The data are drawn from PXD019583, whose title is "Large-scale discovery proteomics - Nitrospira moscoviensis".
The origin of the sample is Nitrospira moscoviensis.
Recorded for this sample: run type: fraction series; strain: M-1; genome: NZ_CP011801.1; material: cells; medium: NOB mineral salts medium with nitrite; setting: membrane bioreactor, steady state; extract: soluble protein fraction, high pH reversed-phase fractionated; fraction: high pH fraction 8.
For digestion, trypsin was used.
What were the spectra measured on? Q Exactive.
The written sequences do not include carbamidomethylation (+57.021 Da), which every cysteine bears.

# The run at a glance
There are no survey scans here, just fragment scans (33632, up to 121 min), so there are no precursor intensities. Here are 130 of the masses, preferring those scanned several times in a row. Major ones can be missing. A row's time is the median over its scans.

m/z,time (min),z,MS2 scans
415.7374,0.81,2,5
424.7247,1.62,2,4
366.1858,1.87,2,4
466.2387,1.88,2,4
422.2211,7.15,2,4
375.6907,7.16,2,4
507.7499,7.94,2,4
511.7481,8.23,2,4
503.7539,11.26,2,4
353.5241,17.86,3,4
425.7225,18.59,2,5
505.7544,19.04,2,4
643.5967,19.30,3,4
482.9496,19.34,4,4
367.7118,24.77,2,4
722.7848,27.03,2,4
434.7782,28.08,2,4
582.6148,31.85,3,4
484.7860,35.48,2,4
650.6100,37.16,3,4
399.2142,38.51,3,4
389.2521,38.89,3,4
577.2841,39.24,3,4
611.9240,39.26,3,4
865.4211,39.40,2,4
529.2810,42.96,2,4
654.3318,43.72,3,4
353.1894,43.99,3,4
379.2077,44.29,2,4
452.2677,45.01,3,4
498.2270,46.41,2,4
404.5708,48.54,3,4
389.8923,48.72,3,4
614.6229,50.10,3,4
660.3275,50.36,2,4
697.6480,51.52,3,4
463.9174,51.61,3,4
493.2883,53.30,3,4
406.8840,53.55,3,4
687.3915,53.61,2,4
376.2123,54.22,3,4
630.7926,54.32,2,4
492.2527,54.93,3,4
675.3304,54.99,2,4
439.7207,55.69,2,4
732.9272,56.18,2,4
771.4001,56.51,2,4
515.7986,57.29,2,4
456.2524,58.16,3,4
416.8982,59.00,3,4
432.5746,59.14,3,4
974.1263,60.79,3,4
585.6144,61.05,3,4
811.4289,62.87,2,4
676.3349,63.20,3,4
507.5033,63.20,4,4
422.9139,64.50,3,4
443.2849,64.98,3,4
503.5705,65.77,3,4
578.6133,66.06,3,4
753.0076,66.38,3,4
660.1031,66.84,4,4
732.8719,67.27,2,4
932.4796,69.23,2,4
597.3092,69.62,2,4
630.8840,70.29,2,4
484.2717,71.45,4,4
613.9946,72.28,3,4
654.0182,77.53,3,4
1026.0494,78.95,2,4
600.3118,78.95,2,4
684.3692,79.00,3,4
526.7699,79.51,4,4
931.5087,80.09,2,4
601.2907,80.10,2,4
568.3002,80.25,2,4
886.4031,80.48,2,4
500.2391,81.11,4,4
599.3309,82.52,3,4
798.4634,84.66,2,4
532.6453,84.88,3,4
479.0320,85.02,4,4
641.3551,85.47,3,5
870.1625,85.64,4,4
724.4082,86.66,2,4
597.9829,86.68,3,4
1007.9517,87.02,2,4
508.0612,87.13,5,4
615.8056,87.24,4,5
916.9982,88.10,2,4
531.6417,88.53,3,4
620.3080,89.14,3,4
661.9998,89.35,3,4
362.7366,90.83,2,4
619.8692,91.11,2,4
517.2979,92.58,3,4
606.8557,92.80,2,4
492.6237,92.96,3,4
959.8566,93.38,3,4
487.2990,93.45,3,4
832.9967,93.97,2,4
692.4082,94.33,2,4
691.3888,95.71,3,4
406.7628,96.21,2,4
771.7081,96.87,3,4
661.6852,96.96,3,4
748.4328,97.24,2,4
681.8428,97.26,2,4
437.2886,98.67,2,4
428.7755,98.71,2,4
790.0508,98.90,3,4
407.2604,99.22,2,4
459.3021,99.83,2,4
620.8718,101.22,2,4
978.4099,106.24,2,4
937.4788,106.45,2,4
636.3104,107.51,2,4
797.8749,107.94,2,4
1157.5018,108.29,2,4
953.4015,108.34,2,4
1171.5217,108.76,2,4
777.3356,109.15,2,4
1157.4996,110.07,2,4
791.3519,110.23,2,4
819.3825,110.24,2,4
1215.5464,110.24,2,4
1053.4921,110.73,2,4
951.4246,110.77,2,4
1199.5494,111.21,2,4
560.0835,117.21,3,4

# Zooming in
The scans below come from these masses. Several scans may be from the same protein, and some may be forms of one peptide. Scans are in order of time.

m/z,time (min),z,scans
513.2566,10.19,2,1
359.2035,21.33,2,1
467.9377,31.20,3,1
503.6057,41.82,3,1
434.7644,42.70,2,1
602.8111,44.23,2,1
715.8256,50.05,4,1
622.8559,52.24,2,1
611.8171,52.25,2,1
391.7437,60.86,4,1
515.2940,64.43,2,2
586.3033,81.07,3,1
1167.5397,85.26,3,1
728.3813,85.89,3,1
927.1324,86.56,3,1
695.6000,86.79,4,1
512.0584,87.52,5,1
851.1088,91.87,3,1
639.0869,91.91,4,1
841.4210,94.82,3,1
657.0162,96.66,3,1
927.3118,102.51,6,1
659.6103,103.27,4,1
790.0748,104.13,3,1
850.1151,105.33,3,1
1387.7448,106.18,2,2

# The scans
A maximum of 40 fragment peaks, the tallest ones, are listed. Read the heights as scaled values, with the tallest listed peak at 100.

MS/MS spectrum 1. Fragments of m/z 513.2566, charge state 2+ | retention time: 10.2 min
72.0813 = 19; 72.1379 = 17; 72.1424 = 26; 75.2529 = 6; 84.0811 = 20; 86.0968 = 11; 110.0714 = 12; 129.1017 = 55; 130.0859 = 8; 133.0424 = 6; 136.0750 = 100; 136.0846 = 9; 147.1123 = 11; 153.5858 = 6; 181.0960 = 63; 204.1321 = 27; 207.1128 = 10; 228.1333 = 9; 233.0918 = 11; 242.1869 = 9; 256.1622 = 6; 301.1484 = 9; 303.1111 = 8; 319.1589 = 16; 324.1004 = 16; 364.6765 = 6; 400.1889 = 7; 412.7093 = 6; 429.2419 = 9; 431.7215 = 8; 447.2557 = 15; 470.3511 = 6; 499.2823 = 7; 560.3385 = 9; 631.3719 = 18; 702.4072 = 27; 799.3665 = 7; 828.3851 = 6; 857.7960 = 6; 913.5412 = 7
Peptide: YCAALKDGK
Match probability: 99%
Source protein: Uncharacterized protein (NITMOv2_1254, A0A0K2GAQ2)
Matched peaks:
72.0813 = 19 unassigned; 72.1379 = 17 unassigned; 72.1424 = 26 unassigned; 75.2529 = 6 unassigned; 84.0811 = 20 imm. K-NH3; 86.0968 = 11 imm. L/I; 110.0714 = 12 unassigned; 129.1017 = 55 y1-H2O; 130.0859 = 8 y1-NH3; 133.0424 = 6 imm. C(cam); 136.0750 = 100 imm. Y; 136.0846 = 9 unassigned; 147.1123 = 11 y1; 153.5858 = 6 unassigned; 181.0960 = 63 unassigned; 204.1321 = 27 y2; 207.1128 = 10 unassigned; 228.1333 = 9 unassigned; 233.0918 = 11 unassigned; 242.1869 = 9 internal LK; 256.1622 = 6 internal AAL; 301.1484 = 9 y3-H2O; 303.1111 = 8 internal CAA; 319.1589 = 16 y3; 324.1004 = 16 b2; 364.6765 = 6 unassigned; 400.1889 = 7 unassigned; 412.7093 = 6 unassigned; 429.2419 = 9 y4-H2O; 431.7215 = 8 y8++; 447.2557 = 15 y4; 470.3511 = 6 unassigned; 499.2823 = 7 unassigned; 560.3385 = 9 y5; 631.3719 = 18 y6; 702.4072 = 27 y7; 799.3665 = 7 unassigned; 828.3851 = 6 unassigned; 857.7960 = 6 unassigned; 913.5412 = 7 unassigned

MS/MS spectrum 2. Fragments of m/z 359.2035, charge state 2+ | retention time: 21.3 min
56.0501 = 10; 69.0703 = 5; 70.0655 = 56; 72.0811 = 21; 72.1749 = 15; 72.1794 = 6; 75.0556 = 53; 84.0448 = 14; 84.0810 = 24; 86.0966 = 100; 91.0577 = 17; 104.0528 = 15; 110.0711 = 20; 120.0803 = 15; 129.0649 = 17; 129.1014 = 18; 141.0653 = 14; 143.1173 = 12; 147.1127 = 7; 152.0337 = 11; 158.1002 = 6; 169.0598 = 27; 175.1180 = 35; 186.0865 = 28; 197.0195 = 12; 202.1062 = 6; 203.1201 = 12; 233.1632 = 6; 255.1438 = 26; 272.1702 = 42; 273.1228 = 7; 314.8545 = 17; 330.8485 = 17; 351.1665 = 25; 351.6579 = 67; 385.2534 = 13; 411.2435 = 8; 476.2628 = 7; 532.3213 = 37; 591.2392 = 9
Peptide: no peptide assigned

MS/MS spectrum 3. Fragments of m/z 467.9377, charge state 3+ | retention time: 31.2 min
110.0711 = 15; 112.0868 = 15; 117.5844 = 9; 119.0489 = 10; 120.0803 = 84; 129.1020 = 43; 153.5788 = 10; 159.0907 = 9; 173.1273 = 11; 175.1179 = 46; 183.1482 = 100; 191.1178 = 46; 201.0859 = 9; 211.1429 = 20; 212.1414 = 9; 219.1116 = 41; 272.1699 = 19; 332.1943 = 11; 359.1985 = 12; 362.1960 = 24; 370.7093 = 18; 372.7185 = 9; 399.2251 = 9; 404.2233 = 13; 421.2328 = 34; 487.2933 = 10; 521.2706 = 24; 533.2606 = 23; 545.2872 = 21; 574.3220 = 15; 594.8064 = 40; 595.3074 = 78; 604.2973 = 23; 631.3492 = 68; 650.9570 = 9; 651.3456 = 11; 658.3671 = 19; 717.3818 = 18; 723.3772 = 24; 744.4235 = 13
Peptide: KSISEILGSSKPR
Match probability: 99%
Source protein: Uncharacterized protein (NITMOv2_1254, A0A0K2GAQ2)
Matched peaks:
110.0711 = 15 unassigned; 112.0868 = 15 imm. R-NH3; 117.5844 = 9 unassigned; 119.0489 = 10 unassigned; 120.0803 = 84 unassigned; 129.1020 = 43 unassigned; 153.5788 = 10 unassigned; 159.0907 = 9 unassigned; 173.1273 = 11 unassigned; 175.1179 = 46 y1; 183.1482 = 100 unassigned; 191.1178 = 46 unassigned; 201.0859 = 9 unassigned; 211.1429 = 20 unassigned; 212.1414 = 9 unassigned; 219.1116 = 41 unassigned; 272.1699 = 19 y2; 332.1943 = 11 unassigned; 359.1985 = 12 unassigned; 362.1960 = 24 unassigned; 370.7093 = 18 unassigned; 372.7185 = 9 y7++; 399.2251 = 9 b4-NH3; 404.2233 = 13 unassigned; 421.2328 = 34 unassigned; 487.2933 = 10 y4; 521.2706 = 24 unassigned; 533.2606 = 23 unassigned; 545.2872 = 21 b5; 574.3220 = 15 y5; 594.8064 = 40 unassigned; 595.3074 = 78 unassigned; 604.2973 = 23 unassigned; 631.3492 = 68 y6; 650.9570 = 9 unassigned; 651.3456 = 11 unassigned; 658.3671 = 19 b6; 717.3818 = 18 unassigned; 723.3772 = 24 unassigned; 744.4235 = 13 y7

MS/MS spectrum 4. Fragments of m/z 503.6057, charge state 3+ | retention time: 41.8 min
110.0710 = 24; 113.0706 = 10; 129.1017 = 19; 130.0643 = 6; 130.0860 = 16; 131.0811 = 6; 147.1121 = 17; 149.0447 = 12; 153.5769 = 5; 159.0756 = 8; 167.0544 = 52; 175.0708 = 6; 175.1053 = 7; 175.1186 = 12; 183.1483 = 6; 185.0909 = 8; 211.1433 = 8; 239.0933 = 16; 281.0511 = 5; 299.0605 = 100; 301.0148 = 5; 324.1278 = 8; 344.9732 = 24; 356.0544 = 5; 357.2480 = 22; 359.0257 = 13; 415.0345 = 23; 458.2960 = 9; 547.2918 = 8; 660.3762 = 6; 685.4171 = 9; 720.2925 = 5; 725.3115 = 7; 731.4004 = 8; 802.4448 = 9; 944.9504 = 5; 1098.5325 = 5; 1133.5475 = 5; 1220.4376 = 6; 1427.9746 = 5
Peptide: GTADHVSGVNLTPLK
Match probability: 90%
Source protein: Uncharacterized protein (NITMOv2_3952, A0A0K2GI95)
Matched peaks:
110.0710 = 24 imm. H; 113.0706 = 10 unassigned; 129.1017 = 19 y1-H2O; 130.0643 = 6 unassigned; 130.0860 = 16 y1-NH3; 131.0811 = 6 a2; 147.1121 = 17 y1; 149.0447 = 12 unassigned; 153.5769 = 5 unassigned; 159.0756 = 8 b2; 167.0544 = 52 unassigned; 175.0708 = 6 unassigned; 175.1053 = 7 unassigned; 175.1186 = 12 unassigned; 183.1483 = 6 unassigned; 185.0909 = 8 unassigned; 211.1433 = 8 unassigned; 239.0933 = 16 unassigned; 281.0511 = 5 unassigned; 299.0605 = 100 unassigned; 301.0148 = 5 unassigned; 324.1278 = 8 internal ADH; 344.9732 = 24 unassigned; 356.0544 = 5 unassigned; 357.2480 = 22 y3; 359.0257 = 13 unassigned; 415.0345 = 23 unassigned; 458.2960 = 9 y4; 547.2918 = 8 unassigned; 660.3762 = 6 unassigned; 685.4171 = 9 y6; 720.2925 = 5 unassigned; 725.3115 = 7 b8; 731.4004 = 8 unassigned; 802.4448 = 9 unassigned; 944.9504 = 5 unassigned; 1098.5325 = 5 unassigned; 1133.5475 = 5 unassigned; 1220.4376 = 6 unassigned; 1427.9746 = 5 unassigned

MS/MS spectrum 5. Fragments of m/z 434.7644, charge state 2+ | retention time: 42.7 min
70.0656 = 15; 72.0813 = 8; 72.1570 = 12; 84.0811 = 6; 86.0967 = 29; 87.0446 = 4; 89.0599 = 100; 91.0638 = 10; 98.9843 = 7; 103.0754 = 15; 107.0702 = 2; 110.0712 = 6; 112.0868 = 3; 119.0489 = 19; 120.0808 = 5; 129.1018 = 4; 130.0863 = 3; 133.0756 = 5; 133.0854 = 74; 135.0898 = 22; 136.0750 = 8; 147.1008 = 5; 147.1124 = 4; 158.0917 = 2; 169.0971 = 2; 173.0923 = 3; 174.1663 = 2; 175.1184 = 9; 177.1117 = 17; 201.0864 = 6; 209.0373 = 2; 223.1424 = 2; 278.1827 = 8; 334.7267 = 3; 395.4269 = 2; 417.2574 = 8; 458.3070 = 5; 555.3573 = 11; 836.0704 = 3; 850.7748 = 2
Peptide: EALPAVLR
Match probability: 98%
Source protein: protein-glutamate O-methyltransferase (NITMOv2_3903, A0A0K2GH53)
Matched peaks:
70.0656 = 15 imm. P; 72.0813 = 8 imm. V; 72.1570 = 12 unassigned; 84.0811 = 6 unassigned; 86.0967 = 29 imm. L/I; 87.0446 = 4 unassigned; 89.0599 = 100 unassigned; 91.0638 = 10 unassigned; 98.9843 = 7 unassigned; 103.0754 = 15 unassigned; 107.0702 = 2 unassigned; 110.0712 = 6 unassigned; 112.0868 = 3 imm. R-NH3; 119.0489 = 19 unassigned; 120.0808 = 5 unassigned; 129.1018 = 4 unassigned; 130.0863 = 3 unassigned; 133.0756 = 5 unassigned; 133.0854 = 74 unassigned; 135.0898 = 22 unassigned; 136.0750 = 8 unassigned; 147.1008 = 5 unassigned; 147.1124 = 4 unassigned; 158.0917 = 2 y1-NH3; 169.0971 = 2 unassigned; 173.0923 = 3 a2; 174.1663 = 2 unassigned; 175.1184 = 9 y1; 177.1117 = 17 unassigned; 201.0864 = 6 b2; 209.0373 = 2 unassigned; 223.1424 = 2 unassigned; 278.1827 = 8 y5++; 334.7267 = 3 y6++; 395.4269 = 2 unassigned; 417.2574 = 8 unassigned; 458.3070 = 5 y4; 555.3573 = 11 y5; 836.0704 = 3 unassigned; 850.7748 = 2 unassigned

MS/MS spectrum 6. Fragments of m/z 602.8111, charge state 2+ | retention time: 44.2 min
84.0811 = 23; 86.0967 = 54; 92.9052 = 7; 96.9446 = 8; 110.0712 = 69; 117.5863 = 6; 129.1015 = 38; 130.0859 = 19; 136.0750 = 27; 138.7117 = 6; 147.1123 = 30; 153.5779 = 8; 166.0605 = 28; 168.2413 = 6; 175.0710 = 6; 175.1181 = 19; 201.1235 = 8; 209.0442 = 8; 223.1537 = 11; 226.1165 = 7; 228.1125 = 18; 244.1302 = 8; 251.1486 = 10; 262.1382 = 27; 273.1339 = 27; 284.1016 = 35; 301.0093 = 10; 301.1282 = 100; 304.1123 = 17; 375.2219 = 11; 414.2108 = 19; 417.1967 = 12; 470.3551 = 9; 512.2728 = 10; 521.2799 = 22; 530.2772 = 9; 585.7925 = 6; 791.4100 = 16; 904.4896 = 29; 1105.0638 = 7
Peptide: YHLTSDLLDK
Match probability: 99%
Source protein: Uncharacterized protein (NITMOv2_1254, A0A0K2GAQ2)
Matched peaks:
84.0811 = 23 imm. K-NH3; 86.0967 = 54 imm. L/I; 92.9052 = 7 unassigned; 96.9446 = 8 unassigned; 110.0712 = 69 imm. H; 117.5863 = 6 unassigned; 129.1015 = 38 y1-H2O; 130.0859 = 19 y1-NH3; 136.0750 = 27 imm. Y; 138.7117 = 6 unassigned; 147.1123 = 30 y1; 153.5779 = 8 unassigned; 166.0605 = 28 unassigned; 168.2413 = 6 unassigned; 175.0710 = 6 unassigned; 175.1181 = 19 unassigned; 201.1235 = 8 unassigned; 209.0442 = 8 unassigned; 223.1537 = 11 internal HL-CO; 226.1165 = 7 unassigned; 228.1125 = 18 unassigned; 244.1302 = 8 y2-H2O; 251.1486 = 10 internal HL; 262.1382 = 27 y2; 273.1339 = 27 a2; 284.1016 = 35 unassigned; 301.0093 = 10 unassigned; 301.1282 = 100 b2; 304.1123 = 17 internal TSD; 375.2219 = 11 y3; 414.2108 = 19 b3; 417.1967 = 12 internal LTSD; 470.3551 = 9 unassigned; 512.2728 = 10 y9-H2O++; 521.2799 = 22 y9++; 530.2772 = 9 unassigned; 585.7925 = 6 unassigned; 791.4100 = 16 y7; 904.4896 = 29 y8; 1105.0638 = 7 unassigned

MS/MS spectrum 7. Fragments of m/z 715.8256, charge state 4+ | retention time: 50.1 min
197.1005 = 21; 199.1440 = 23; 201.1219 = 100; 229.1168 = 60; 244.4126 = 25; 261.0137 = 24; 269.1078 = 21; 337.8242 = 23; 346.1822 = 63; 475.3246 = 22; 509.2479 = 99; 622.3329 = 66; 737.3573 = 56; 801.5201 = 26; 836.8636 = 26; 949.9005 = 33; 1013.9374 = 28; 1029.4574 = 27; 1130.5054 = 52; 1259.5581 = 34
Peptide: unassigned

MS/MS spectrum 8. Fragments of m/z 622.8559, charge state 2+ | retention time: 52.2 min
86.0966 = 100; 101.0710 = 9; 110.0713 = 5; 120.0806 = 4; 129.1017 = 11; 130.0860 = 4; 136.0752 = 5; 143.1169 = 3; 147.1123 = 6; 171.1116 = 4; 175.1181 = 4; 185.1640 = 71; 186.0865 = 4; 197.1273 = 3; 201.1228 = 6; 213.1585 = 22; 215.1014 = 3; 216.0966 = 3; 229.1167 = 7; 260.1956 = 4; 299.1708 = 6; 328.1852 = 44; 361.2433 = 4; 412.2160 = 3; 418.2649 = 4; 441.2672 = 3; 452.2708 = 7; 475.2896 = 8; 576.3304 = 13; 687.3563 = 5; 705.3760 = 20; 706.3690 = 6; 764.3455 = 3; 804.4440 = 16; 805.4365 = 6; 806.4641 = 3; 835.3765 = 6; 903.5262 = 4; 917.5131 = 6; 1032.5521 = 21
Peptide: IVDLVETGGTLK
Match probability: 99%
Source protein: ATP phosphoribosyltransferase (hisG, A0A0K2G8S0)
Matched peaks:
86.0966 = 100 imm. L/I; 101.0710 = 9 unassigned; 110.0713 = 5 unassigned; 120.0806 = 4 unassigned; 129.1017 = 11 y1-H2O; 130.0860 = 4 y1-NH3; 136.0752 = 5 unassigned; 143.1169 = 3 unassigned; 147.1123 = 6 y1; 171.1116 = 4 unassigned; 175.1181 = 4 unassigned; 185.1640 = 71 a2; 186.0865 = 4 unassigned; 197.1273 = 3 unassigned; 201.1228 = 6 internal DL-CO; 213.1585 = 22 b2; 215.1014 = 3 internal VD; 216.0966 = 3 internal TGG; 229.1167 = 7 internal DL; 260.1956 = 4 y2; 299.1708 = 6 unassigned; 328.1852 = 44 b3; 361.2433 = 4 y3; 412.2160 = 3 unassigned; 418.2649 = 4 y4; 441.2672 = 3 b4; 452.2708 = 7 unassigned; 475.2896 = 8 y5; 576.3304 = 13 y6; 687.3563 = 5 y7-H2O; 705.3760 = 20 y7; 706.3690 = 6 unassigned; 764.3455 = 3 unassigned; 804.4440 = 16 y8; 805.4365 = 6 unassigned; 806.4641 = 3 unassigned; 835.3765 = 6 unassigned; 903.5262 = 4 unassigned; 917.5131 = 6 unassigned; 1032.5521 = 21 y10

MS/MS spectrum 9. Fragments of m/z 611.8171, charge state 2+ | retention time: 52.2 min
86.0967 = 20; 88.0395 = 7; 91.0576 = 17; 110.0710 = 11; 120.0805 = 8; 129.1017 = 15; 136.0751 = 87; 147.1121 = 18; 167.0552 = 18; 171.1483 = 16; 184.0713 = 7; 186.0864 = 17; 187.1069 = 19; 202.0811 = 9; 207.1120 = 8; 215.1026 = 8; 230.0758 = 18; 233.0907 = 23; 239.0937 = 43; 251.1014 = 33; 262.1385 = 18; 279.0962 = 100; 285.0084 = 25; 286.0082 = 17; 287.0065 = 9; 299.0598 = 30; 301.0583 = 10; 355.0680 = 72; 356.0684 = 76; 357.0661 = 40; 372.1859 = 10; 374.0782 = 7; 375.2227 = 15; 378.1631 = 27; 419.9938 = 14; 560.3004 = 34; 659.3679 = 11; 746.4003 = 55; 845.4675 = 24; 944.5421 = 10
Peptide: YDVVSVGQLDK
Match probability: 99%
Source protein: YokE-like PH domain-containing protein (NITMOv2_0928, A0A0K2G9U2)
Matched peaks:
86.0967 = 20 imm. L/I; 88.0395 = 7 imm. D; 91.0576 = 17 unassigned; 110.0710 = 11 unassigned; 120.0805 = 8 unassigned; 129.1017 = 15 y1-H2O; 136.0751 = 87 imm. Y; 147.1121 = 18 y1; 167.0552 = 18 unassigned; 171.1483 = 16 unassigned; 184.0713 = 7 unassigned; 186.0864 = 17 internal GQ; 187.1069 = 19 internal VS; 202.0811 = 9 unassigned; 207.1120 = 8 unassigned; 215.1026 = 8 internal DV; 230.0758 = 18 unassigned; 233.0907 = 23 unassigned; 239.0937 = 43 unassigned; 251.1014 = 33 a2; 262.1385 = 18 y2; 279.0962 = 100 b2; 285.0084 = 25 unassigned; 286.0082 = 17 unassigned; 287.0065 = 9 unassigned; 299.0598 = 30 unassigned; 301.0583 = 10 unassigned; 355.0680 = 72 unassigned; 356.0684 = 76 unassigned; 357.0661 = 40 unassigned; 372.1859 = 10 internal SVGQ; 374.0782 = 7 unassigned; 375.2227 = 15 y3; 378.1631 = 27 b3; 419.9938 = 14 unassigned; 560.3004 = 34 y5; 659.3679 = 11 y6; 746.4003 = 55 y7; 845.4675 = 24 y8; 944.5421 = 10 y9

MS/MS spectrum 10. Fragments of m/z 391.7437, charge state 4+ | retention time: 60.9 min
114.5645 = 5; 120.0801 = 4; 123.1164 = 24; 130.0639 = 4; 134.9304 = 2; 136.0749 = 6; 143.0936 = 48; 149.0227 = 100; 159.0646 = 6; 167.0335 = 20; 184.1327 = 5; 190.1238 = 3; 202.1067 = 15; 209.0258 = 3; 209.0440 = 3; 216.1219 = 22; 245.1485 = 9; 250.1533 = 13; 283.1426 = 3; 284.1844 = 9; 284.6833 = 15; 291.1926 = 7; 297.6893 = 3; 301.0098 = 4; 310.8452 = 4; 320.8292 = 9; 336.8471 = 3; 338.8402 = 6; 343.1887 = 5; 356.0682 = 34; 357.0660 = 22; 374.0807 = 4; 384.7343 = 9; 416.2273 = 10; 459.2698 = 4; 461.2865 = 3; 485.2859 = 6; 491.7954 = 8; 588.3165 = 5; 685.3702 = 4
Peptide: IVSALLGGGLLAGGLPR
Match probability: 25%
Source protein: Cyclase/dehydrase (NITMOv2_2815, A0A0K2GED6), if the peptide is right
Matched peaks:
114.5645 = 5 unassigned; 120.0801 = 4 unassigned; 123.1164 = 24 unassigned; 130.0639 = 4 unassigned; 134.9304 = 2 unassigned; 136.0749 = 6 unassigned; 143.0936 = 48 unassigned; 149.0227 = 100 unassigned; 159.0646 = 6 unassigned; 167.0335 = 20 unassigned; 184.1327 = 5 unassigned; 190.1238 = 3 unassigned; 202.1067 = 15 unassigned; 209.0258 = 3 unassigned; 209.0440 = 3 unassigned; 216.1219 = 22 unassigned; 245.1485 = 9 unassigned; 250.1533 = 13 y5++; 283.1426 = 3 unassigned; 284.1844 = 9 unassigned; 284.6833 = 15 unassigned; 291.1926 = 7 unassigned; 297.6893 = 3 unassigned; 301.0098 = 4 unassigned; 310.8452 = 4 unassigned; 320.8292 = 9 unassigned; 336.8471 = 3 unassigned; 338.8402 = 6 unassigned; 343.1887 = 5 unassigned; 356.0682 = 34 unassigned; 357.0660 = 22 unassigned; 374.0807 = 4 unassigned; 384.7343 = 9 unassigned; 416.2273 = 10 unassigned; 459.2698 = 4 unassigned; 461.2865 = 3 unassigned; 485.2859 = 6 unassigned; 491.7954 = 8 unassigned; 588.3165 = 5 unassigned; 685.3702 = 4 unassigned

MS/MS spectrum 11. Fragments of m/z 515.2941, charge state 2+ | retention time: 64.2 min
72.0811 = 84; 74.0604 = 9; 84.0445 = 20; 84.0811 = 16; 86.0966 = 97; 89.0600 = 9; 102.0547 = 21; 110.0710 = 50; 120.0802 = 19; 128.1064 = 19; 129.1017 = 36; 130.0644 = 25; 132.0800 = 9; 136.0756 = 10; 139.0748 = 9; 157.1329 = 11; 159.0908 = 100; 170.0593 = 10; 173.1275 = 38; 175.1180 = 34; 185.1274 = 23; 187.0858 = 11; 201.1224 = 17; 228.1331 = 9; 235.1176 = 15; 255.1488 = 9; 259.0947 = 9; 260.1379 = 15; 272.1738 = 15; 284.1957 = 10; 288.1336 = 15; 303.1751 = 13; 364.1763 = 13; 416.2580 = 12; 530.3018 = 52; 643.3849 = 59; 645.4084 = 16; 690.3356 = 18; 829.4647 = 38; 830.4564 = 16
Peptide: VTWLNLAGR
Match probability: 99%
Source protein: protein-glutamate O-methyltransferase (NITMOv2_3903, A0A0K2GH53)
Matched peaks:
72.0811 = 84 imm. V; 74.0604 = 9 imm. T; 84.0445 = 20 unassigned; 84.0811 = 16 unassigned; 86.0966 = 97 imm. L/I; 89.0600 = 9 unassigned; 102.0547 = 21 unassigned; 110.0710 = 50 unassigned; 120.0802 = 19 unassigned; 128.1064 = 19 unassigned; 129.1017 = 36 unassigned; 130.0644 = 25 unassigned; 132.0800 = 9 unassigned; 136.0756 = 10 unassigned; 139.0748 = 9 unassigned; 157.1329 = 11 internal LA-CO; 159.0908 = 100 imm. W; 170.0593 = 10 unassigned; 173.1275 = 38 a2; 175.1180 = 34 y1; 185.1274 = 23 internal LA; 187.0858 = 11 unassigned; 201.1224 = 17 b2; 228.1331 = 9 internal LN; 235.1176 = 15 unassigned; 255.1488 = 9 unassigned; 259.0947 = 9 unassigned; 260.1379 = 15 internal TW-CO; 272.1738 = 15 unassigned; 284.1957 = 10 unassigned; 288.1336 = 15 internal TW; 303.1751 = 13 y3; 364.1763 = 13 unassigned; 416.2580 = 12 y4; 530.3018 = 52 y5; 643.3849 = 59 y6; 645.4084 = 16 unassigned; 690.3356 = 18 unassigned; 829.4647 = 38 y7; 830.4564 = 16 unassigned

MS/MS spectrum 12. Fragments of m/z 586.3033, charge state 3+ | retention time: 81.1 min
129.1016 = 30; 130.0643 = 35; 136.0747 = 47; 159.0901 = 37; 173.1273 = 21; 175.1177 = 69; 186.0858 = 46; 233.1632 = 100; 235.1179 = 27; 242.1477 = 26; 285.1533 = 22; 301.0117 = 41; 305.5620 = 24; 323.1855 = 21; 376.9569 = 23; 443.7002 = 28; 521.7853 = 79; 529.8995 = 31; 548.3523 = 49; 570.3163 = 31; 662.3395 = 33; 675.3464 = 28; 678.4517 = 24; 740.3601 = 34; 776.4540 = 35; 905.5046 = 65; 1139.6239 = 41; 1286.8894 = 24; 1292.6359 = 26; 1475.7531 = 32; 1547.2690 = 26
Peptide: FLQDNPHELDLLFR
Match probability: 90%
Source protein: protein-glutamate O-methyltransferase (NITMOv2_3903, A0A0K2GH53)
Matched peaks:
129.1016 = 30 unassigned; 130.0643 = 35 unassigned; 136.0747 = 47 unassigned; 159.0901 = 37 unassigned; 173.1273 = 21 unassigned; 175.1177 = 69 y1; 186.0858 = 46 unassigned; 233.1632 = 100 a2; 235.1179 = 27 internal PH; 242.1477 = 26 internal LQ; 285.1533 = 22 unassigned; 301.0117 = 41 unassigned; 305.5620 = 24 unassigned; 323.1855 = 21 y5-H2O++; 376.9569 = 23 unassigned; 443.7002 = 28 unassigned; 521.7853 = 79 y8++; 529.8995 = 31 unassigned; 548.3523 = 49 y4; 570.3163 = 31 y9++; 662.3395 = 33 unassigned; 675.3464 = 28 unassigned; 678.4517 = 24 unassigned; 740.3601 = 34 y12-NH3++; 776.4540 = 35 y6; 905.5046 = 65 y7; 1139.6239 = 41 y9; 1286.8894 = 24 unassigned; 1292.6359 = 26 unassigned; 1475.7531 = 32 unassigned; 1547.2690 = 26 unassigned

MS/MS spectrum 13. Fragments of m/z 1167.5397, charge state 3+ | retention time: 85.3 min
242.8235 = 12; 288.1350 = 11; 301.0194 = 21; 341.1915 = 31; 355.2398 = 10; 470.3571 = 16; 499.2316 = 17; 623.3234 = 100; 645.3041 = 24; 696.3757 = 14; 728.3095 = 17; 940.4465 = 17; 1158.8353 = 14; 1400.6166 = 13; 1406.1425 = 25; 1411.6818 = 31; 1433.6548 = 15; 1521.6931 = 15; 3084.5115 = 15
Peptide: none found

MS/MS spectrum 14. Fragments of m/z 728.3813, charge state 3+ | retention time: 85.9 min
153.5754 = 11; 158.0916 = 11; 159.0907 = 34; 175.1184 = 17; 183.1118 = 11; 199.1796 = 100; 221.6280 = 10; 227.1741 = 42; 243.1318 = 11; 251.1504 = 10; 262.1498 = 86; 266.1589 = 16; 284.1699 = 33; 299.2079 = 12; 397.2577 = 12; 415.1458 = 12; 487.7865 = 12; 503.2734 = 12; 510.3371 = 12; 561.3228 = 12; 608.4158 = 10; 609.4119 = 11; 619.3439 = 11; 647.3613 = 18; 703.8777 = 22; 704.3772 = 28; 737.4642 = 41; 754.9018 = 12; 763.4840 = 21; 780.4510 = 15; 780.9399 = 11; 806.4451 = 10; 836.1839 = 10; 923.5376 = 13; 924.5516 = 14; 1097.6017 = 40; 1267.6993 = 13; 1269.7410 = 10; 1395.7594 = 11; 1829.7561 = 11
Peptide: ILETDSEGAGISSWGAVLLHK
Match probability: 99%
Source protein: Uncharacterized protein (NITMOv2_1254, A0A0K2GAQ2)
Matched peaks:
153.5754 = 11 unassigned; 158.0916 = 11 unassigned; 159.0907 = 34 imm. W; 175.1184 = 17 unassigned; 183.1118 = 11 unassigned; 199.1796 = 100 a2; 221.6280 = 10 unassigned; 227.1741 = 42 b2; 243.1318 = 11 internal LE; 251.1504 = 10 internal LH; 262.1498 = 86 unassigned; 266.1589 = 16 y2-H2O; 284.1699 = 33 y2; 299.2079 = 12 unassigned; 397.2577 = 12 y3; 415.1458 = 12 unassigned; 487.7865 = 12 unassigned; 503.2734 = 12 unassigned; 510.3371 = 12 y4; 561.3228 = 12 unassigned; 608.4158 = 10 unassigned; 609.4119 = 11 y5; 619.3439 = 11 unassigned; 647.3613 = 18 unassigned; 703.8777 = 22 unassigned; 704.3772 = 28 unassigned; 737.4642 = 41 y7; 754.9018 = 12 unassigned; 763.4840 = 21 unassigned; 780.4510 = 15 unassigned; 780.9399 = 11 unassigned; 806.4451 = 10 unassigned; 836.1839 = 10 unassigned; 923.5376 = 13 y8; 924.5516 = 14 unassigned; 1097.6017 = 40 y10; 1267.6993 = 13 y12; 1269.7410 = 10 unassigned; 1395.7594 = 11 y14; 1829.7561 = 11 unassigned

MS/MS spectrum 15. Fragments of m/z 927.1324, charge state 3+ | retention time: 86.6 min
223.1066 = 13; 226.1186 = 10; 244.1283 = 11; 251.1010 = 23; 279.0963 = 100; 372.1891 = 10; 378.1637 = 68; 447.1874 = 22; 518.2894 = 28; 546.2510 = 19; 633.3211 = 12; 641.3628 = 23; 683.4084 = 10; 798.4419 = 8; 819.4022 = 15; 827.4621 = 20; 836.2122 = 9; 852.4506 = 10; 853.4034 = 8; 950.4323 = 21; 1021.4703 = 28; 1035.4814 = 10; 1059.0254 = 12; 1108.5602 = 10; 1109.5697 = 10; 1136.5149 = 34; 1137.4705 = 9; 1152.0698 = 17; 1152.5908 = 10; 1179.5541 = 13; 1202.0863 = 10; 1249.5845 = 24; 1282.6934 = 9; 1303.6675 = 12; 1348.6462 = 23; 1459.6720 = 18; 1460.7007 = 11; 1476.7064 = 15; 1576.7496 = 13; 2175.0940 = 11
Peptide: YDVVSVGQLDKVQVIDAMWDNKEK
Match probability: 99%
Source protein: YokE-like PH domain-containing protein (NITMOv2_0928, A0A0K2G9U2)
Matched peaks:
223.1066 = 13 unassigned; 226.1186 = 10 unassigned; 244.1283 = 11 internal DK; 251.1010 = 23 a2; 279.0963 = 100 b2; 372.1891 = 10 unassigned; 378.1637 = 68 b3; 447.1874 = 22 unassigned; 518.2894 = 28 y4; 546.2510 = 19 b5-H2O; 633.3211 = 12 y5; 641.3628 = 23 unassigned; 683.4084 = 10 unassigned; 798.4419 = 8 unassigned; 819.4022 = 15 y6; 827.4621 = 20 unassigned; 836.2122 = 9 unassigned; 852.4506 = 10 y14++; 853.4034 = 8 unassigned; 950.4323 = 21 y7; 1021.4703 = 28 y8; 1035.4814 = 10 unassigned; 1059.0254 = 12 y18++; 1108.5602 = 10 y19++; 1109.5697 = 10 unassigned; 1136.5149 = 34 y9; 1137.4705 = 9 unassigned; 1152.0698 = 17 y20++; 1152.5908 = 10 unassigned; 1179.5541 = 13 b21-H2O++; 1202.0863 = 10 unassigned; 1249.5845 = 24 y10; 1282.6934 = 9 unassigned; 1303.6675 = 12 b12; 1348.6462 = 23 y11; 1459.6720 = 18 y12-NH3; 1460.7007 = 11 unassigned; 1476.7064 = 15 y12; 1576.7496 = 13 unassigned; 2175.0940 = 11 unassigned

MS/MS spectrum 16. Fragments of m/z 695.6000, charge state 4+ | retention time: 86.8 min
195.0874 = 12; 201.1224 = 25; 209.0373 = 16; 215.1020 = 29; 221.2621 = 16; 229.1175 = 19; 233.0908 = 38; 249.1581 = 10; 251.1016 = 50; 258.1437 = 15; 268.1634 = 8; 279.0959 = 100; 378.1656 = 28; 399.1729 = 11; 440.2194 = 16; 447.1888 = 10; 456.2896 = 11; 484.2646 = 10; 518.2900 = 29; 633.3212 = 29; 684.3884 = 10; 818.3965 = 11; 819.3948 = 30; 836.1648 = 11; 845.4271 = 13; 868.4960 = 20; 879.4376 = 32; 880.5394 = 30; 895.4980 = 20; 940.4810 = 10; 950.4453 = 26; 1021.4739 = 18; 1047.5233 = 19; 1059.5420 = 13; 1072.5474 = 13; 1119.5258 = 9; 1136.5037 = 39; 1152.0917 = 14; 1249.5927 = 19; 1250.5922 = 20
Same neutral mass as scan 15, in a different charge state and at about the same time. Shared peaks include scan 15's y4, y5, y6, y7, y8, y9, y10 and y20++.
Peptide: YDVVSVGQLDKVQVIDAMWDNKEK
Match probability: 90%
Source protein: YokE-like PH domain-containing protein (NITMOv2_0928, A0A0K2G9U2)
Matched peaks:
195.0874 = 12 unassigned; 201.1224 = 25 internal LD-CO; 209.0373 = 16 unassigned; 215.1020 = 29 internal DV; 221.2621 = 16 unassigned; 229.1175 = 19 internal LD; 233.0908 = 38 unassigned; 249.1581 = 10 unassigned; 251.1016 = 50 a2; 258.1437 = 15 y2-H2O; 268.1634 = 8 unassigned; 279.0959 = 100 b2; 378.1656 = 28 b3; 399.1729 = 11 unassigned; 440.2194 = 16 unassigned; 447.1888 = 10 unassigned; 456.2896 = 11 unassigned; 484.2646 = 10 unassigned; 518.2900 = 29 y4; 633.3212 = 29 y5; 684.3884 = 10 unassigned; 818.3965 = 11 unassigned; 819.3948 = 30 y6; 836.1648 = 11 unassigned; 845.4271 = 13 unassigned; 868.4960 = 20 unassigned; 879.4376 = 32 unassigned; 880.5394 = 30 unassigned; 895.4980 = 20 unassigned; 940.4810 = 10 unassigned; 950.4453 = 26 y7; 1021.4739 = 18 y8; 1047.5233 = 19 unassigned; 1059.5420 = 13 unassigned; 1072.5474 = 13 unassigned; 1119.5258 = 9 unassigned; 1136.5037 = 39 y9; 1152.0917 = 14 y20++; 1249.5927 = 19 y10; 1250.5922 = 20 y10 isotope

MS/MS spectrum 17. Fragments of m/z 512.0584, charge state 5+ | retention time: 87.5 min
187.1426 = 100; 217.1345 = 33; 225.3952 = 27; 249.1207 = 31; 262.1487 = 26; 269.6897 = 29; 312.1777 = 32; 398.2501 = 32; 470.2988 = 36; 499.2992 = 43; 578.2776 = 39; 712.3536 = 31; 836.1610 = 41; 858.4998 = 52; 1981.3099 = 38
Peptide: RLQTLFENMPVMIAAFDEHHR selected as M+1
Match probability: 60%
Source protein: protein-glutamate O-methyltransferase (NITMOv2_3903, A0A0K2GH53), if the peptide is right
Matched peaks:
187.1426 = 100 unassigned; 217.1345 = 33 unassigned; 225.3952 = 27 unassigned; 249.1207 = 31 unassigned; 262.1487 = 26 unassigned; 269.6897 = 29 unassigned; 312.1777 = 32 y2; 398.2501 = 32 b3; 470.2988 = 36 unassigned; 499.2992 = 43 b4; 578.2776 = 39 y4; 712.3536 = 31 unassigned; 836.1610 = 41 unassigned; 858.4998 = 52 unassigned; 1981.3099 = 38 unassigned

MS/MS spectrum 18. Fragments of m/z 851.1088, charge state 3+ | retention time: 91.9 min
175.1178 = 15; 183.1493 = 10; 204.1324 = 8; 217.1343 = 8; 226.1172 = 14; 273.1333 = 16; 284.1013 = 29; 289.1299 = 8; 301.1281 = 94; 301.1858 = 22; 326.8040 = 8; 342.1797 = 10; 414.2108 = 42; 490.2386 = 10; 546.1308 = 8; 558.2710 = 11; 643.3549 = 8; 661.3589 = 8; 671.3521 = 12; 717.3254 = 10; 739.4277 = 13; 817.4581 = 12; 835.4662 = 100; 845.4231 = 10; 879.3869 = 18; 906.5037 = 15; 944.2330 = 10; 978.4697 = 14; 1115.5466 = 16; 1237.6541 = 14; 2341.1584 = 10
Peptide: YHLTSDLLDKQSMLAPPFFSIK
Match probability: 90%
Source protein: Uncharacterized protein (NITMOv2_1254, A0A0K2GAQ2)
Matched peaks:
175.1178 = 15 unassigned; 183.1493 = 10 unassigned; 204.1324 = 8 unassigned; 217.1343 = 8 unassigned; 226.1172 = 14 unassigned; 273.1333 = 16 a2; 284.1013 = 29 unassigned; 289.1299 = 8 unassigned; 301.1281 = 94 b2; 301.1858 = 22 unassigned; 326.8040 = 8 unassigned; 342.1797 = 10 internal PPF; 414.2108 = 42 b3; 490.2386 = 10 unassigned; 546.1308 = 8 unassigned; 558.2710 = 11 unassigned; 643.3549 = 8 unassigned; 661.3589 = 8 unassigned; 671.3521 = 12 unassigned; 717.3254 = 10 unassigned; 739.4277 = 13 unassigned; 817.4581 = 12 y7-H2O; 835.4662 = 100 y7; 845.4231 = 10 unassigned; 879.3869 = 18 unassigned; 906.5037 = 15 y8; 944.2330 = 10 unassigned; 978.4697 = 14 unassigned; 1115.5466 = 16 unassigned; 1237.6541 = 14 y11; 2341.1584 = 10 unassigned

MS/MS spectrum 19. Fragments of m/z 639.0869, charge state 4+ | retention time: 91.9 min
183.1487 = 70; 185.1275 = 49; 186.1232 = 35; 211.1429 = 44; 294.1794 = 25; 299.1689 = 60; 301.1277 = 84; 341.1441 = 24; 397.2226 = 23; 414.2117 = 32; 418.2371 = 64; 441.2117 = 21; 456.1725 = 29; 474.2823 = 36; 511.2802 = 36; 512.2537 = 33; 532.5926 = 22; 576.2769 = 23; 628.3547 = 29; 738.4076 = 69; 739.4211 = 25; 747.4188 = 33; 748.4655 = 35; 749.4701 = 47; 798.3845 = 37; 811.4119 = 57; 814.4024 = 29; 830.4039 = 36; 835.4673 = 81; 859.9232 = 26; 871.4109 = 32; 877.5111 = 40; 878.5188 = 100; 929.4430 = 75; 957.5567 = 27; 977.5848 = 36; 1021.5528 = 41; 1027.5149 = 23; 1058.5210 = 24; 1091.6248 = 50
Peptide: YHLTSDLLDKQSMLAPPFFSIK selected as M+2
Match probability: 90%
Source protein: Uncharacterized protein (NITMOv2_1254, A0A0K2GAQ2)
Matched peaks:
183.1487 = 70 unassigned; 185.1275 = 49 unassigned; 186.1232 = 35 unassigned; 211.1429 = 44 unassigned; 294.1794 = 25 unassigned; 299.1689 = 60 unassigned; 301.1277 = 84 b2; 341.1441 = 24 unassigned; 397.2226 = 23 unassigned; 414.2117 = 32 b3; 418.2371 = 64 y7++; 441.2117 = 21 unassigned; 456.1725 = 29 unassigned; 474.2823 = 36 unassigned; 511.2802 = 36 unassigned; 512.2537 = 33 unassigned; 532.5926 = 22 unassigned; 576.2769 = 23 internal PPFFS; 628.3547 = 29 unassigned; 738.4076 = 69 y6; 739.4211 = 25 unassigned; 747.4188 = 33 y13++; 748.4655 = 35 unassigned; 749.4701 = 47 unassigned; 798.3845 = 37 unassigned; 811.4119 = 57 unassigned; 814.4024 = 29 b14-H2O++; 830.4039 = 36 b7; 835.4673 = 81 y7; 859.9232 = 26 unassigned; 871.4109 = 32 unassigned; 877.5111 = 40 unassigned; 878.5188 = 100 unassigned; 929.4430 = 75 unassigned; 957.5567 = 27 unassigned; 977.5848 = 36 unassigned; 1021.5528 = 41 unassigned; 1027.5149 = 23 unassigned; 1058.5210 = 24 b9; 1091.6248 = 50 unassigned

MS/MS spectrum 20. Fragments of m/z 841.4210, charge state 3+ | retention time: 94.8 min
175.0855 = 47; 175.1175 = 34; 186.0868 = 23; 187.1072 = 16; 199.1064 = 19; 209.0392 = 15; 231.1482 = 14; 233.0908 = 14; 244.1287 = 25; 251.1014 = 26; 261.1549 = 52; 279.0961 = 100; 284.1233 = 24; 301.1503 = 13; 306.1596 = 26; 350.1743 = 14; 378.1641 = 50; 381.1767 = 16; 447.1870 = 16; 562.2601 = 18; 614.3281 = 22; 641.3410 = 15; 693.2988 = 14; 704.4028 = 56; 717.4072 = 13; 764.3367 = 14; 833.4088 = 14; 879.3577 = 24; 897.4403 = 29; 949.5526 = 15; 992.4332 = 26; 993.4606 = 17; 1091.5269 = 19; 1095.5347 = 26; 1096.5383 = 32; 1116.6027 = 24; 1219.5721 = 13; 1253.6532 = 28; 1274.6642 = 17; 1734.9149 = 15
Compared with scan 16, this peptide measures about 257.13 Da lighter. Recurring here: scan 16's b2 and b3. Moved by the same mass: scan 16's y4 to 261.1549 (y2 here), y6 to 562.2601 (y4 here), y7 to 693.2988 (y5 here), y8 to 764.3367 (y6 here), y9 to 879.3577 (y7 here).
Peptide: YDVVSVGQLDKVQVIDAMWDNK
Match probability: 90%
Source protein: YokE-like PH domain-containing protein (NITMOv2_0928, A0A0K2G9U2)
Matched peaks:
175.0855 = 47 unassigned; 175.1175 = 34 unassigned; 186.0868 = 23 unassigned; 187.1072 = 16 unassigned; 199.1064 = 19 unassigned; 209.0392 = 15 unassigned; 231.1482 = 14 unassigned; 233.0908 = 14 unassigned; 244.1287 = 25 y2-NH3; 251.1014 = 26 a2; 261.1549 = 52 y2; 279.0961 = 100 b2; 284.1233 = 24 unassigned; 301.1503 = 13 unassigned; 306.1596 = 26 unassigned; 350.1743 = 14 unassigned; 378.1641 = 50 b3; 381.1767 = 16 unassigned; 447.1870 = 16 unassigned; 562.2601 = 18 y4; 614.3281 = 22 unassigned; 641.3410 = 15 unassigned; 693.2988 = 14 y5; 704.4028 = 56 unassigned; 717.4072 = 13 unassigned; 764.3367 = 14 y6; 833.4088 = 14 unassigned; 879.3577 = 24 y7; 897.4403 = 29 unassigned; 949.5526 = 15 unassigned; 992.4332 = 26 unassigned; 993.4606 = 17 unassigned; 1091.5269 = 19 unassigned; 1095.5347 = 26 unassigned; 1096.5383 = 32 unassigned; 1116.6027 = 24 unassigned; 1219.5721 = 13 y10; 1253.6532 = 28 unassigned; 1274.6642 = 17 unassigned; 1734.9149 = 15 unassigned

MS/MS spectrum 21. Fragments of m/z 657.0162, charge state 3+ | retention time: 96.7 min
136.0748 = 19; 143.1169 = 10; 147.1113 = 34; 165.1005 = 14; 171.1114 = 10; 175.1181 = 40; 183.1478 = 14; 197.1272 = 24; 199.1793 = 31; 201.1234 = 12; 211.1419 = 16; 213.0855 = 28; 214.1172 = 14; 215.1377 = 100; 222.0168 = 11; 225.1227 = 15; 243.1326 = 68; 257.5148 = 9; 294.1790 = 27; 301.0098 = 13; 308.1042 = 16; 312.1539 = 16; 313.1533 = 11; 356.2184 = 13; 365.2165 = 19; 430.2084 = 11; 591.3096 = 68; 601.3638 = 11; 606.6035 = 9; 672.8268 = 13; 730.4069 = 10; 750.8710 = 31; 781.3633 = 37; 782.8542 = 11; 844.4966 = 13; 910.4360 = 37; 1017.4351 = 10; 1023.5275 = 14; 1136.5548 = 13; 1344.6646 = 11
Peptide: ELLIGVTSFFRDPEAFK
Match probability: 99%
Source protein: protein-glutamate O-methyltransferase (NITMOv2_3903, A0A0K2GH53)
Matched peaks:
136.0748 = 19 unassigned; 143.1169 = 10 internal IG-CO; 147.1113 = 34 y1; 165.1005 = 14 unassigned; 171.1114 = 10 internal IG; 175.1181 = 40 unassigned; 183.1478 = 14 unassigned; 197.1272 = 24 unassigned; 199.1793 = 31 unassigned; 201.1234 = 12 internal VT; 211.1419 = 16 unassigned; 213.0855 = 28 internal DP; 214.1172 = 14 unassigned; 215.1377 = 100 a2; 222.0168 = 11 unassigned; 225.1227 = 15 b2-H2O; 243.1326 = 68 b2; 257.5148 = 9 unassigned; 294.1790 = 27 y2; 301.0098 = 13 unassigned; 308.1042 = 16 unassigned; 312.1539 = 16 unassigned; 313.1533 = 11 unassigned; 356.2184 = 13 b3; 365.2165 = 19 y3; 430.2084 = 11 unassigned; 591.3096 = 68 y5; 601.3638 = 11 unassigned; 606.6035 = 9 unassigned; 672.8268 = 13 y11++; 730.4069 = 10 unassigned; 750.8710 = 31 y13++; 781.3633 = 37 unassigned; 782.8542 = 11 unassigned; 844.4966 = 13 unassigned; 910.4360 = 37 unassigned; 1017.4351 = 10 unassigned; 1023.5275 = 14 unassigned; 1136.5548 = 13 unassigned; 1344.6646 = 11 y11

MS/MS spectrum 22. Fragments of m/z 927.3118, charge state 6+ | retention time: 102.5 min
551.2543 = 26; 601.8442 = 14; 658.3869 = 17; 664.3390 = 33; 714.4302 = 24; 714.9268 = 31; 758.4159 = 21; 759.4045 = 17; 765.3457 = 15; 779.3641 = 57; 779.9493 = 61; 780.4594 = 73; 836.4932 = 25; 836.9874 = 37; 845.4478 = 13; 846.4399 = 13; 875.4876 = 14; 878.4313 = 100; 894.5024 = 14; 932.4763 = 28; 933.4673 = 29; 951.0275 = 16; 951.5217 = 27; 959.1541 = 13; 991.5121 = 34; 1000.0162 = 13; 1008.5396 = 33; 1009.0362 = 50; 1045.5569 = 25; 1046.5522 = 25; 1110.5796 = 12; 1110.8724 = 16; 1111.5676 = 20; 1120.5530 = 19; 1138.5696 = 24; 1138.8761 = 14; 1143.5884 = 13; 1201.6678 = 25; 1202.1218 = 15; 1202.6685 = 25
Peptide: no peptide assigned

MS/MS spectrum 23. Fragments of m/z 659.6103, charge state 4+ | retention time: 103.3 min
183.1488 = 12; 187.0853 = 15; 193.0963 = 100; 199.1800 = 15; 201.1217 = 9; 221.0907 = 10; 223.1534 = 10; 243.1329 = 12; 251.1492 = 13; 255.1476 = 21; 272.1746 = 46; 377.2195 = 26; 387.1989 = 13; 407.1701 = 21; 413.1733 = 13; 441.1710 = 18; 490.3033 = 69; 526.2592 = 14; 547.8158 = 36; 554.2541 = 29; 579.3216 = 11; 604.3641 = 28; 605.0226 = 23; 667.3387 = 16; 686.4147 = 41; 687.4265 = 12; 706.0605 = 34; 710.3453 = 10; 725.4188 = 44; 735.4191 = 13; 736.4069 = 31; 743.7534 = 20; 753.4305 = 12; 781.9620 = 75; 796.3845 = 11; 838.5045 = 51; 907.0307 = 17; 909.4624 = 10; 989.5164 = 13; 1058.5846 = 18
Peptide: GYWISSEHLLELIDIIPLRPDR
Match probability: 99%
Source protein: Uncharacterized protein (NITMOv2_1254, A0A0K2GAQ2)
Matched peaks:
183.1488 = 12 unassigned; 187.0853 = 15 unassigned; 193.0963 = 100 a2; 199.1800 = 15 unassigned; 201.1217 = 9 internal IS; 221.0907 = 10 b2; 223.1534 = 10 internal HL-CO; 243.1329 = 12 internal LE; 251.1492 = 13 internal HL; 255.1476 = 21 unassigned; 272.1746 = 46 unassigned; 377.2195 = 26 y6++; 387.1989 = 13 y3; 407.1701 = 21 b3; 413.1733 = 13 unassigned; 441.1710 = 18 internal SSEH; 490.3033 = 69 y8++; 526.2592 = 14 unassigned; 547.8158 = 36 y9++; 554.2541 = 29 unassigned; 579.3216 = 11 internal PLRPD; 604.3641 = 28 y10++; 605.0226 = 23 y15+++; 667.3387 = 16 unassigned; 686.4147 = 41 unassigned; 687.4265 = 12 unassigned; 706.0605 = 34 y18+++; 710.3453 = 10 unassigned; 725.4188 = 44 y12++; 735.4191 = 13 y6-H2O; 736.4069 = 31 y6-NH3; 743.7534 = 20 y19+++; 753.4305 = 12 y6; 781.9620 = 75 y13++; 796.3845 = 11 unassigned; 838.5045 = 51 y14++; 907.0307 = 17 y15++; 909.4624 = 10 unassigned; 989.5164 = 13 unassigned; 1058.5846 = 18 y18++

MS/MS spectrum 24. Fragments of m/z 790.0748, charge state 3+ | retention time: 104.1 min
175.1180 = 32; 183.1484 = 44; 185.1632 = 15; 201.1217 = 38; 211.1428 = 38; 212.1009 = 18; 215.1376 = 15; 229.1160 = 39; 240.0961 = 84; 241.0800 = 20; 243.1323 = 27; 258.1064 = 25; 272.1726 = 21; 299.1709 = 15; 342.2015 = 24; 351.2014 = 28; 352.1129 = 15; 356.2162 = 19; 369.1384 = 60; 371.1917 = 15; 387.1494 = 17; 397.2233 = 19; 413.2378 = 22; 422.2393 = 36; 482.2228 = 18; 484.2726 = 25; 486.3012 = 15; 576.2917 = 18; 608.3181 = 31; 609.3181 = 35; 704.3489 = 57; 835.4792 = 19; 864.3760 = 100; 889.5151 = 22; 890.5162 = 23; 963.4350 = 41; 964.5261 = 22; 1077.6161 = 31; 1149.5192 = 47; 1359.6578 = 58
Peptide: DLLAAVQAAGVPIWVCGACAVAR
Match probability: 99%
Source protein: Uncharacterized protein (NITMOv2_3952, A0A0K2GI95)
Matched peaks:
175.1180 = 32 y1; 183.1484 = 44 internal PI-CO; 185.1632 = 15 unassigned; 201.1217 = 38 a2; 211.1428 = 38 internal PI; 212.1009 = 18 unassigned; 215.1376 = 15 unassigned; 229.1160 = 39 b2; 240.0961 = 84 unassigned; 241.0800 = 20 unassigned; 243.1323 = 27 unassigned; 258.1064 = 25 unassigned; 272.1726 = 21 unassigned; 299.1709 = 15 internal AVQ; 342.2015 = 24 b3; 351.2014 = 28 unassigned; 352.1129 = 15 unassigned; 356.2162 = 19 unassigned; 369.1384 = 60 unassigned; 371.1917 = 15 unassigned; 387.1494 = 17 unassigned; 397.2233 = 19 internal PIW; 413.2378 = 22 b4; 422.2393 = 36 unassigned; 482.2228 = 18 y9++; 484.2726 = 25 b5; 486.3012 = 15 unassigned; 576.2917 = 18 y5; 608.3181 = 31 unassigned; 609.3181 = 35 unassigned; 704.3489 = 57 y7; 835.4792 = 19 unassigned; 864.3760 = 100 y8; 889.5151 = 22 unassigned; 890.5162 = 23 unassigned; 963.4350 = 41 y9; 964.5261 = 22 unassigned; 1077.6161 = 31 unassigned; 1149.5192 = 47 y10; 1359.6578 = 58 y12

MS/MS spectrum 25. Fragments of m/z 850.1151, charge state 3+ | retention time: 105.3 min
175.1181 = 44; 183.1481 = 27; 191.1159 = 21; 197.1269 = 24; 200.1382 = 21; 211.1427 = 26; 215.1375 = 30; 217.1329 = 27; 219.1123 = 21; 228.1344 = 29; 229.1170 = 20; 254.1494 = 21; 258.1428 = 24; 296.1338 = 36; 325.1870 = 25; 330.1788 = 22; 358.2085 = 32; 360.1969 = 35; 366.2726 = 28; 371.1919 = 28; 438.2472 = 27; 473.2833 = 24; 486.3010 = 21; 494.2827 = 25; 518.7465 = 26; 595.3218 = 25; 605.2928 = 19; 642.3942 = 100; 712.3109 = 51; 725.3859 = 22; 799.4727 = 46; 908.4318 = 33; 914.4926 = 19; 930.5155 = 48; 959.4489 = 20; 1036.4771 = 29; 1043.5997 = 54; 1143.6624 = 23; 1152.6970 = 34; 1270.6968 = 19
Peptide: TGHVMADPVQLEQVIMNLVLNAR
Match probability: 90%
Source protein: histidine kinase (NITMOv2_4334, A0A0K2GID6)
Matched peaks:
175.1181 = 44 y1; 183.1481 = 27 unassigned; 191.1159 = 21 unassigned; 197.1269 = 24 unassigned; 200.1382 = 21 unassigned; 211.1427 = 26 unassigned; 215.1375 = 30 unassigned; 217.1329 = 27 unassigned; 219.1123 = 21 unassigned; 228.1344 = 29 unassigned; 229.1170 = 20 unassigned; 254.1494 = 21 unassigned; 258.1428 = 24 unassigned; 296.1338 = 36 b3; 325.1870 = 25 internal PVQ; 330.1788 = 22 unassigned; 358.2085 = 32 unassigned; 360.1969 = 35 y3; 366.2726 = 28 unassigned; 371.1919 = 28 internal QLE; 438.2472 = 27 unassigned; 473.2833 = 24 y4; 486.3010 = 21 unassigned; 494.2827 = 25 unassigned; 518.7465 = 26 b10++; 595.3218 = 25 unassigned; 605.2928 = 19 unassigned; 642.3942 = 100 unassigned; 712.3109 = 51 b7; 725.3859 = 22 unassigned; 799.4727 = 46 y7; 908.4318 = 33 b9; 914.4926 = 19 unassigned; 930.5155 = 48 y8; 959.4489 = 20 unassigned; 1036.4771 = 29 b10; 1043.5997 = 54 y9; 1143.6624 = 23 unassigned; 1152.6970 = 34 unassigned; 1270.6968 = 19 unassigned

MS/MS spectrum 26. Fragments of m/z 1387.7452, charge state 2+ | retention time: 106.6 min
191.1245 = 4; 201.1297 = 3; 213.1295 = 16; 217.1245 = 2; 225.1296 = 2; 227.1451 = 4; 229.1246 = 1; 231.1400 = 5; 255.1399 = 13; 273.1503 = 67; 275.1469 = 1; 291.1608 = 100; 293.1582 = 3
Peptide: not identified

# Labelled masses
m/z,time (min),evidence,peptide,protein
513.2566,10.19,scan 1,YCAALKDGK,Uncharacterized protein (A0A0K2GAQ2)
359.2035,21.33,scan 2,no label,-
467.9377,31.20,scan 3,KSISEILGSSKPR,Uncharacterized protein (A0A0K2GAQ2)
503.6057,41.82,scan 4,GTADHVSGVNLTPLK,Uncharacterized protein (A0A0K2GI95)
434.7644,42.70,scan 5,EALPAVLR,protein-glutamate O-methyltransferase (A0A0K2GH53)
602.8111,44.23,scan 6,YHLTSDLLDK,Uncharacterized protein (A0A0K2GAQ2)
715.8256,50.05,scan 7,no label,-
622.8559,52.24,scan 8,IVDLVETGGTLK,hisG
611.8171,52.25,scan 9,YDVVSVGQLDK,YokE-like PH domain-containing protein (A0A0K2G9U2)
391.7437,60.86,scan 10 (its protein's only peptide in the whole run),IVSALLGGGLLAGGLPR (only a guess),"Cyclase/dehydrase (A0A0K2GED6), if the peptide is right (rests on one peptide)"
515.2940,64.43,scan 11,VTWLNLAGR,protein-glutamate O-methyltransferase (A0A0K2GH53)
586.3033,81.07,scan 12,FLQDNPHELDLLFR,protein-glutamate O-methyltransferase (A0A0K2GH53)
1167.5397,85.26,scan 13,no label,-
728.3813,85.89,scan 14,ILETDSEGAGISSWGAVLLHK,Uncharacterized protein (A0A0K2GAQ2)
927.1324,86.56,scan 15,YDVVSVGQLDKVQVIDAMWDNKEK,YokE-like PH domain-containing protein (A0A0K2G9U2)
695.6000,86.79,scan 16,YDVVSVGQLDKVQVIDAMWDNKEK,YokE-like PH domain-containing protein (A0A0K2G9U2)
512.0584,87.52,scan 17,RLQTLFENMPVMIAAFDEHHR selected as M+1 (uncertain),"protein-glutamate O-methyltransferase (A0A0K2GH53), if the peptide is right"
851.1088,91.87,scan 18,YHLTSDLLDKQSMLAPPFFSIK,Uncharacterized protein (A0A0K2GAQ2)
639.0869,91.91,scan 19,YHLTSDLLDKQSMLAPPFFSIK selected as M+2,Uncharacterized protein (A0A0K2GAQ2)
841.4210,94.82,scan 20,YDVVSVGQLDKVQVIDAMWDNK,YokE-like PH domain-containing protein (A0A0K2G9U2)
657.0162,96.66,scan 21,ELLIGVTSFFRDPEAFK,protein-glutamate O-methyltransferase (A0A0K2GH53)
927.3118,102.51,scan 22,no label,-
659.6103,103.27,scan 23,GYWISSEHLLELIDIIPLRPDR,Uncharacterized protein (A0A0K2GAQ2)
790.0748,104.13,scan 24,DLLAAVQAAGVPIWVCGACAVAR,Uncharacterized protein (A0A0K2GI95)
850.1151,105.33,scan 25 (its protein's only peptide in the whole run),TGHVMADPVQLEQVIMNLVLNAR,histidine kinase (A0A0K2GID6) (rests on one peptide)
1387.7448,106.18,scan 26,no label,-

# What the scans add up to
- Scans 1, 3, 6, 14, 18, 19 and 23: 6 peptides of Uncharacterized protein (NITMOv2_1254, A0A0K2GAQ2). These scans cover residues 7-19, 44-52, 77-97, 102-123 and 127-148 of its 158 residues.
- Scans 4 and 24: 2 peptides of Uncharacterized protein (NITMOv2_3952, A0A0K2GI95). These scans cover residues 50-87 of its 119 residues.
- Scans 5, 11, 12 and 21: 4 peptides of protein-glutamate O-methyltransferase (NITMOv2_3903, A0A0K2GH53). These scans cover residues 287-317, 321-328 and 968-976 of its 1116 residues. Scan 17 may belong here too.
- Scans 9, 15, 16 and 20: 3 peptides of YokE-like PH domain-containing protein (NITMOv2_0928, A0A0K2G9U2). These scans cover residues 91-114 of its 160 residues.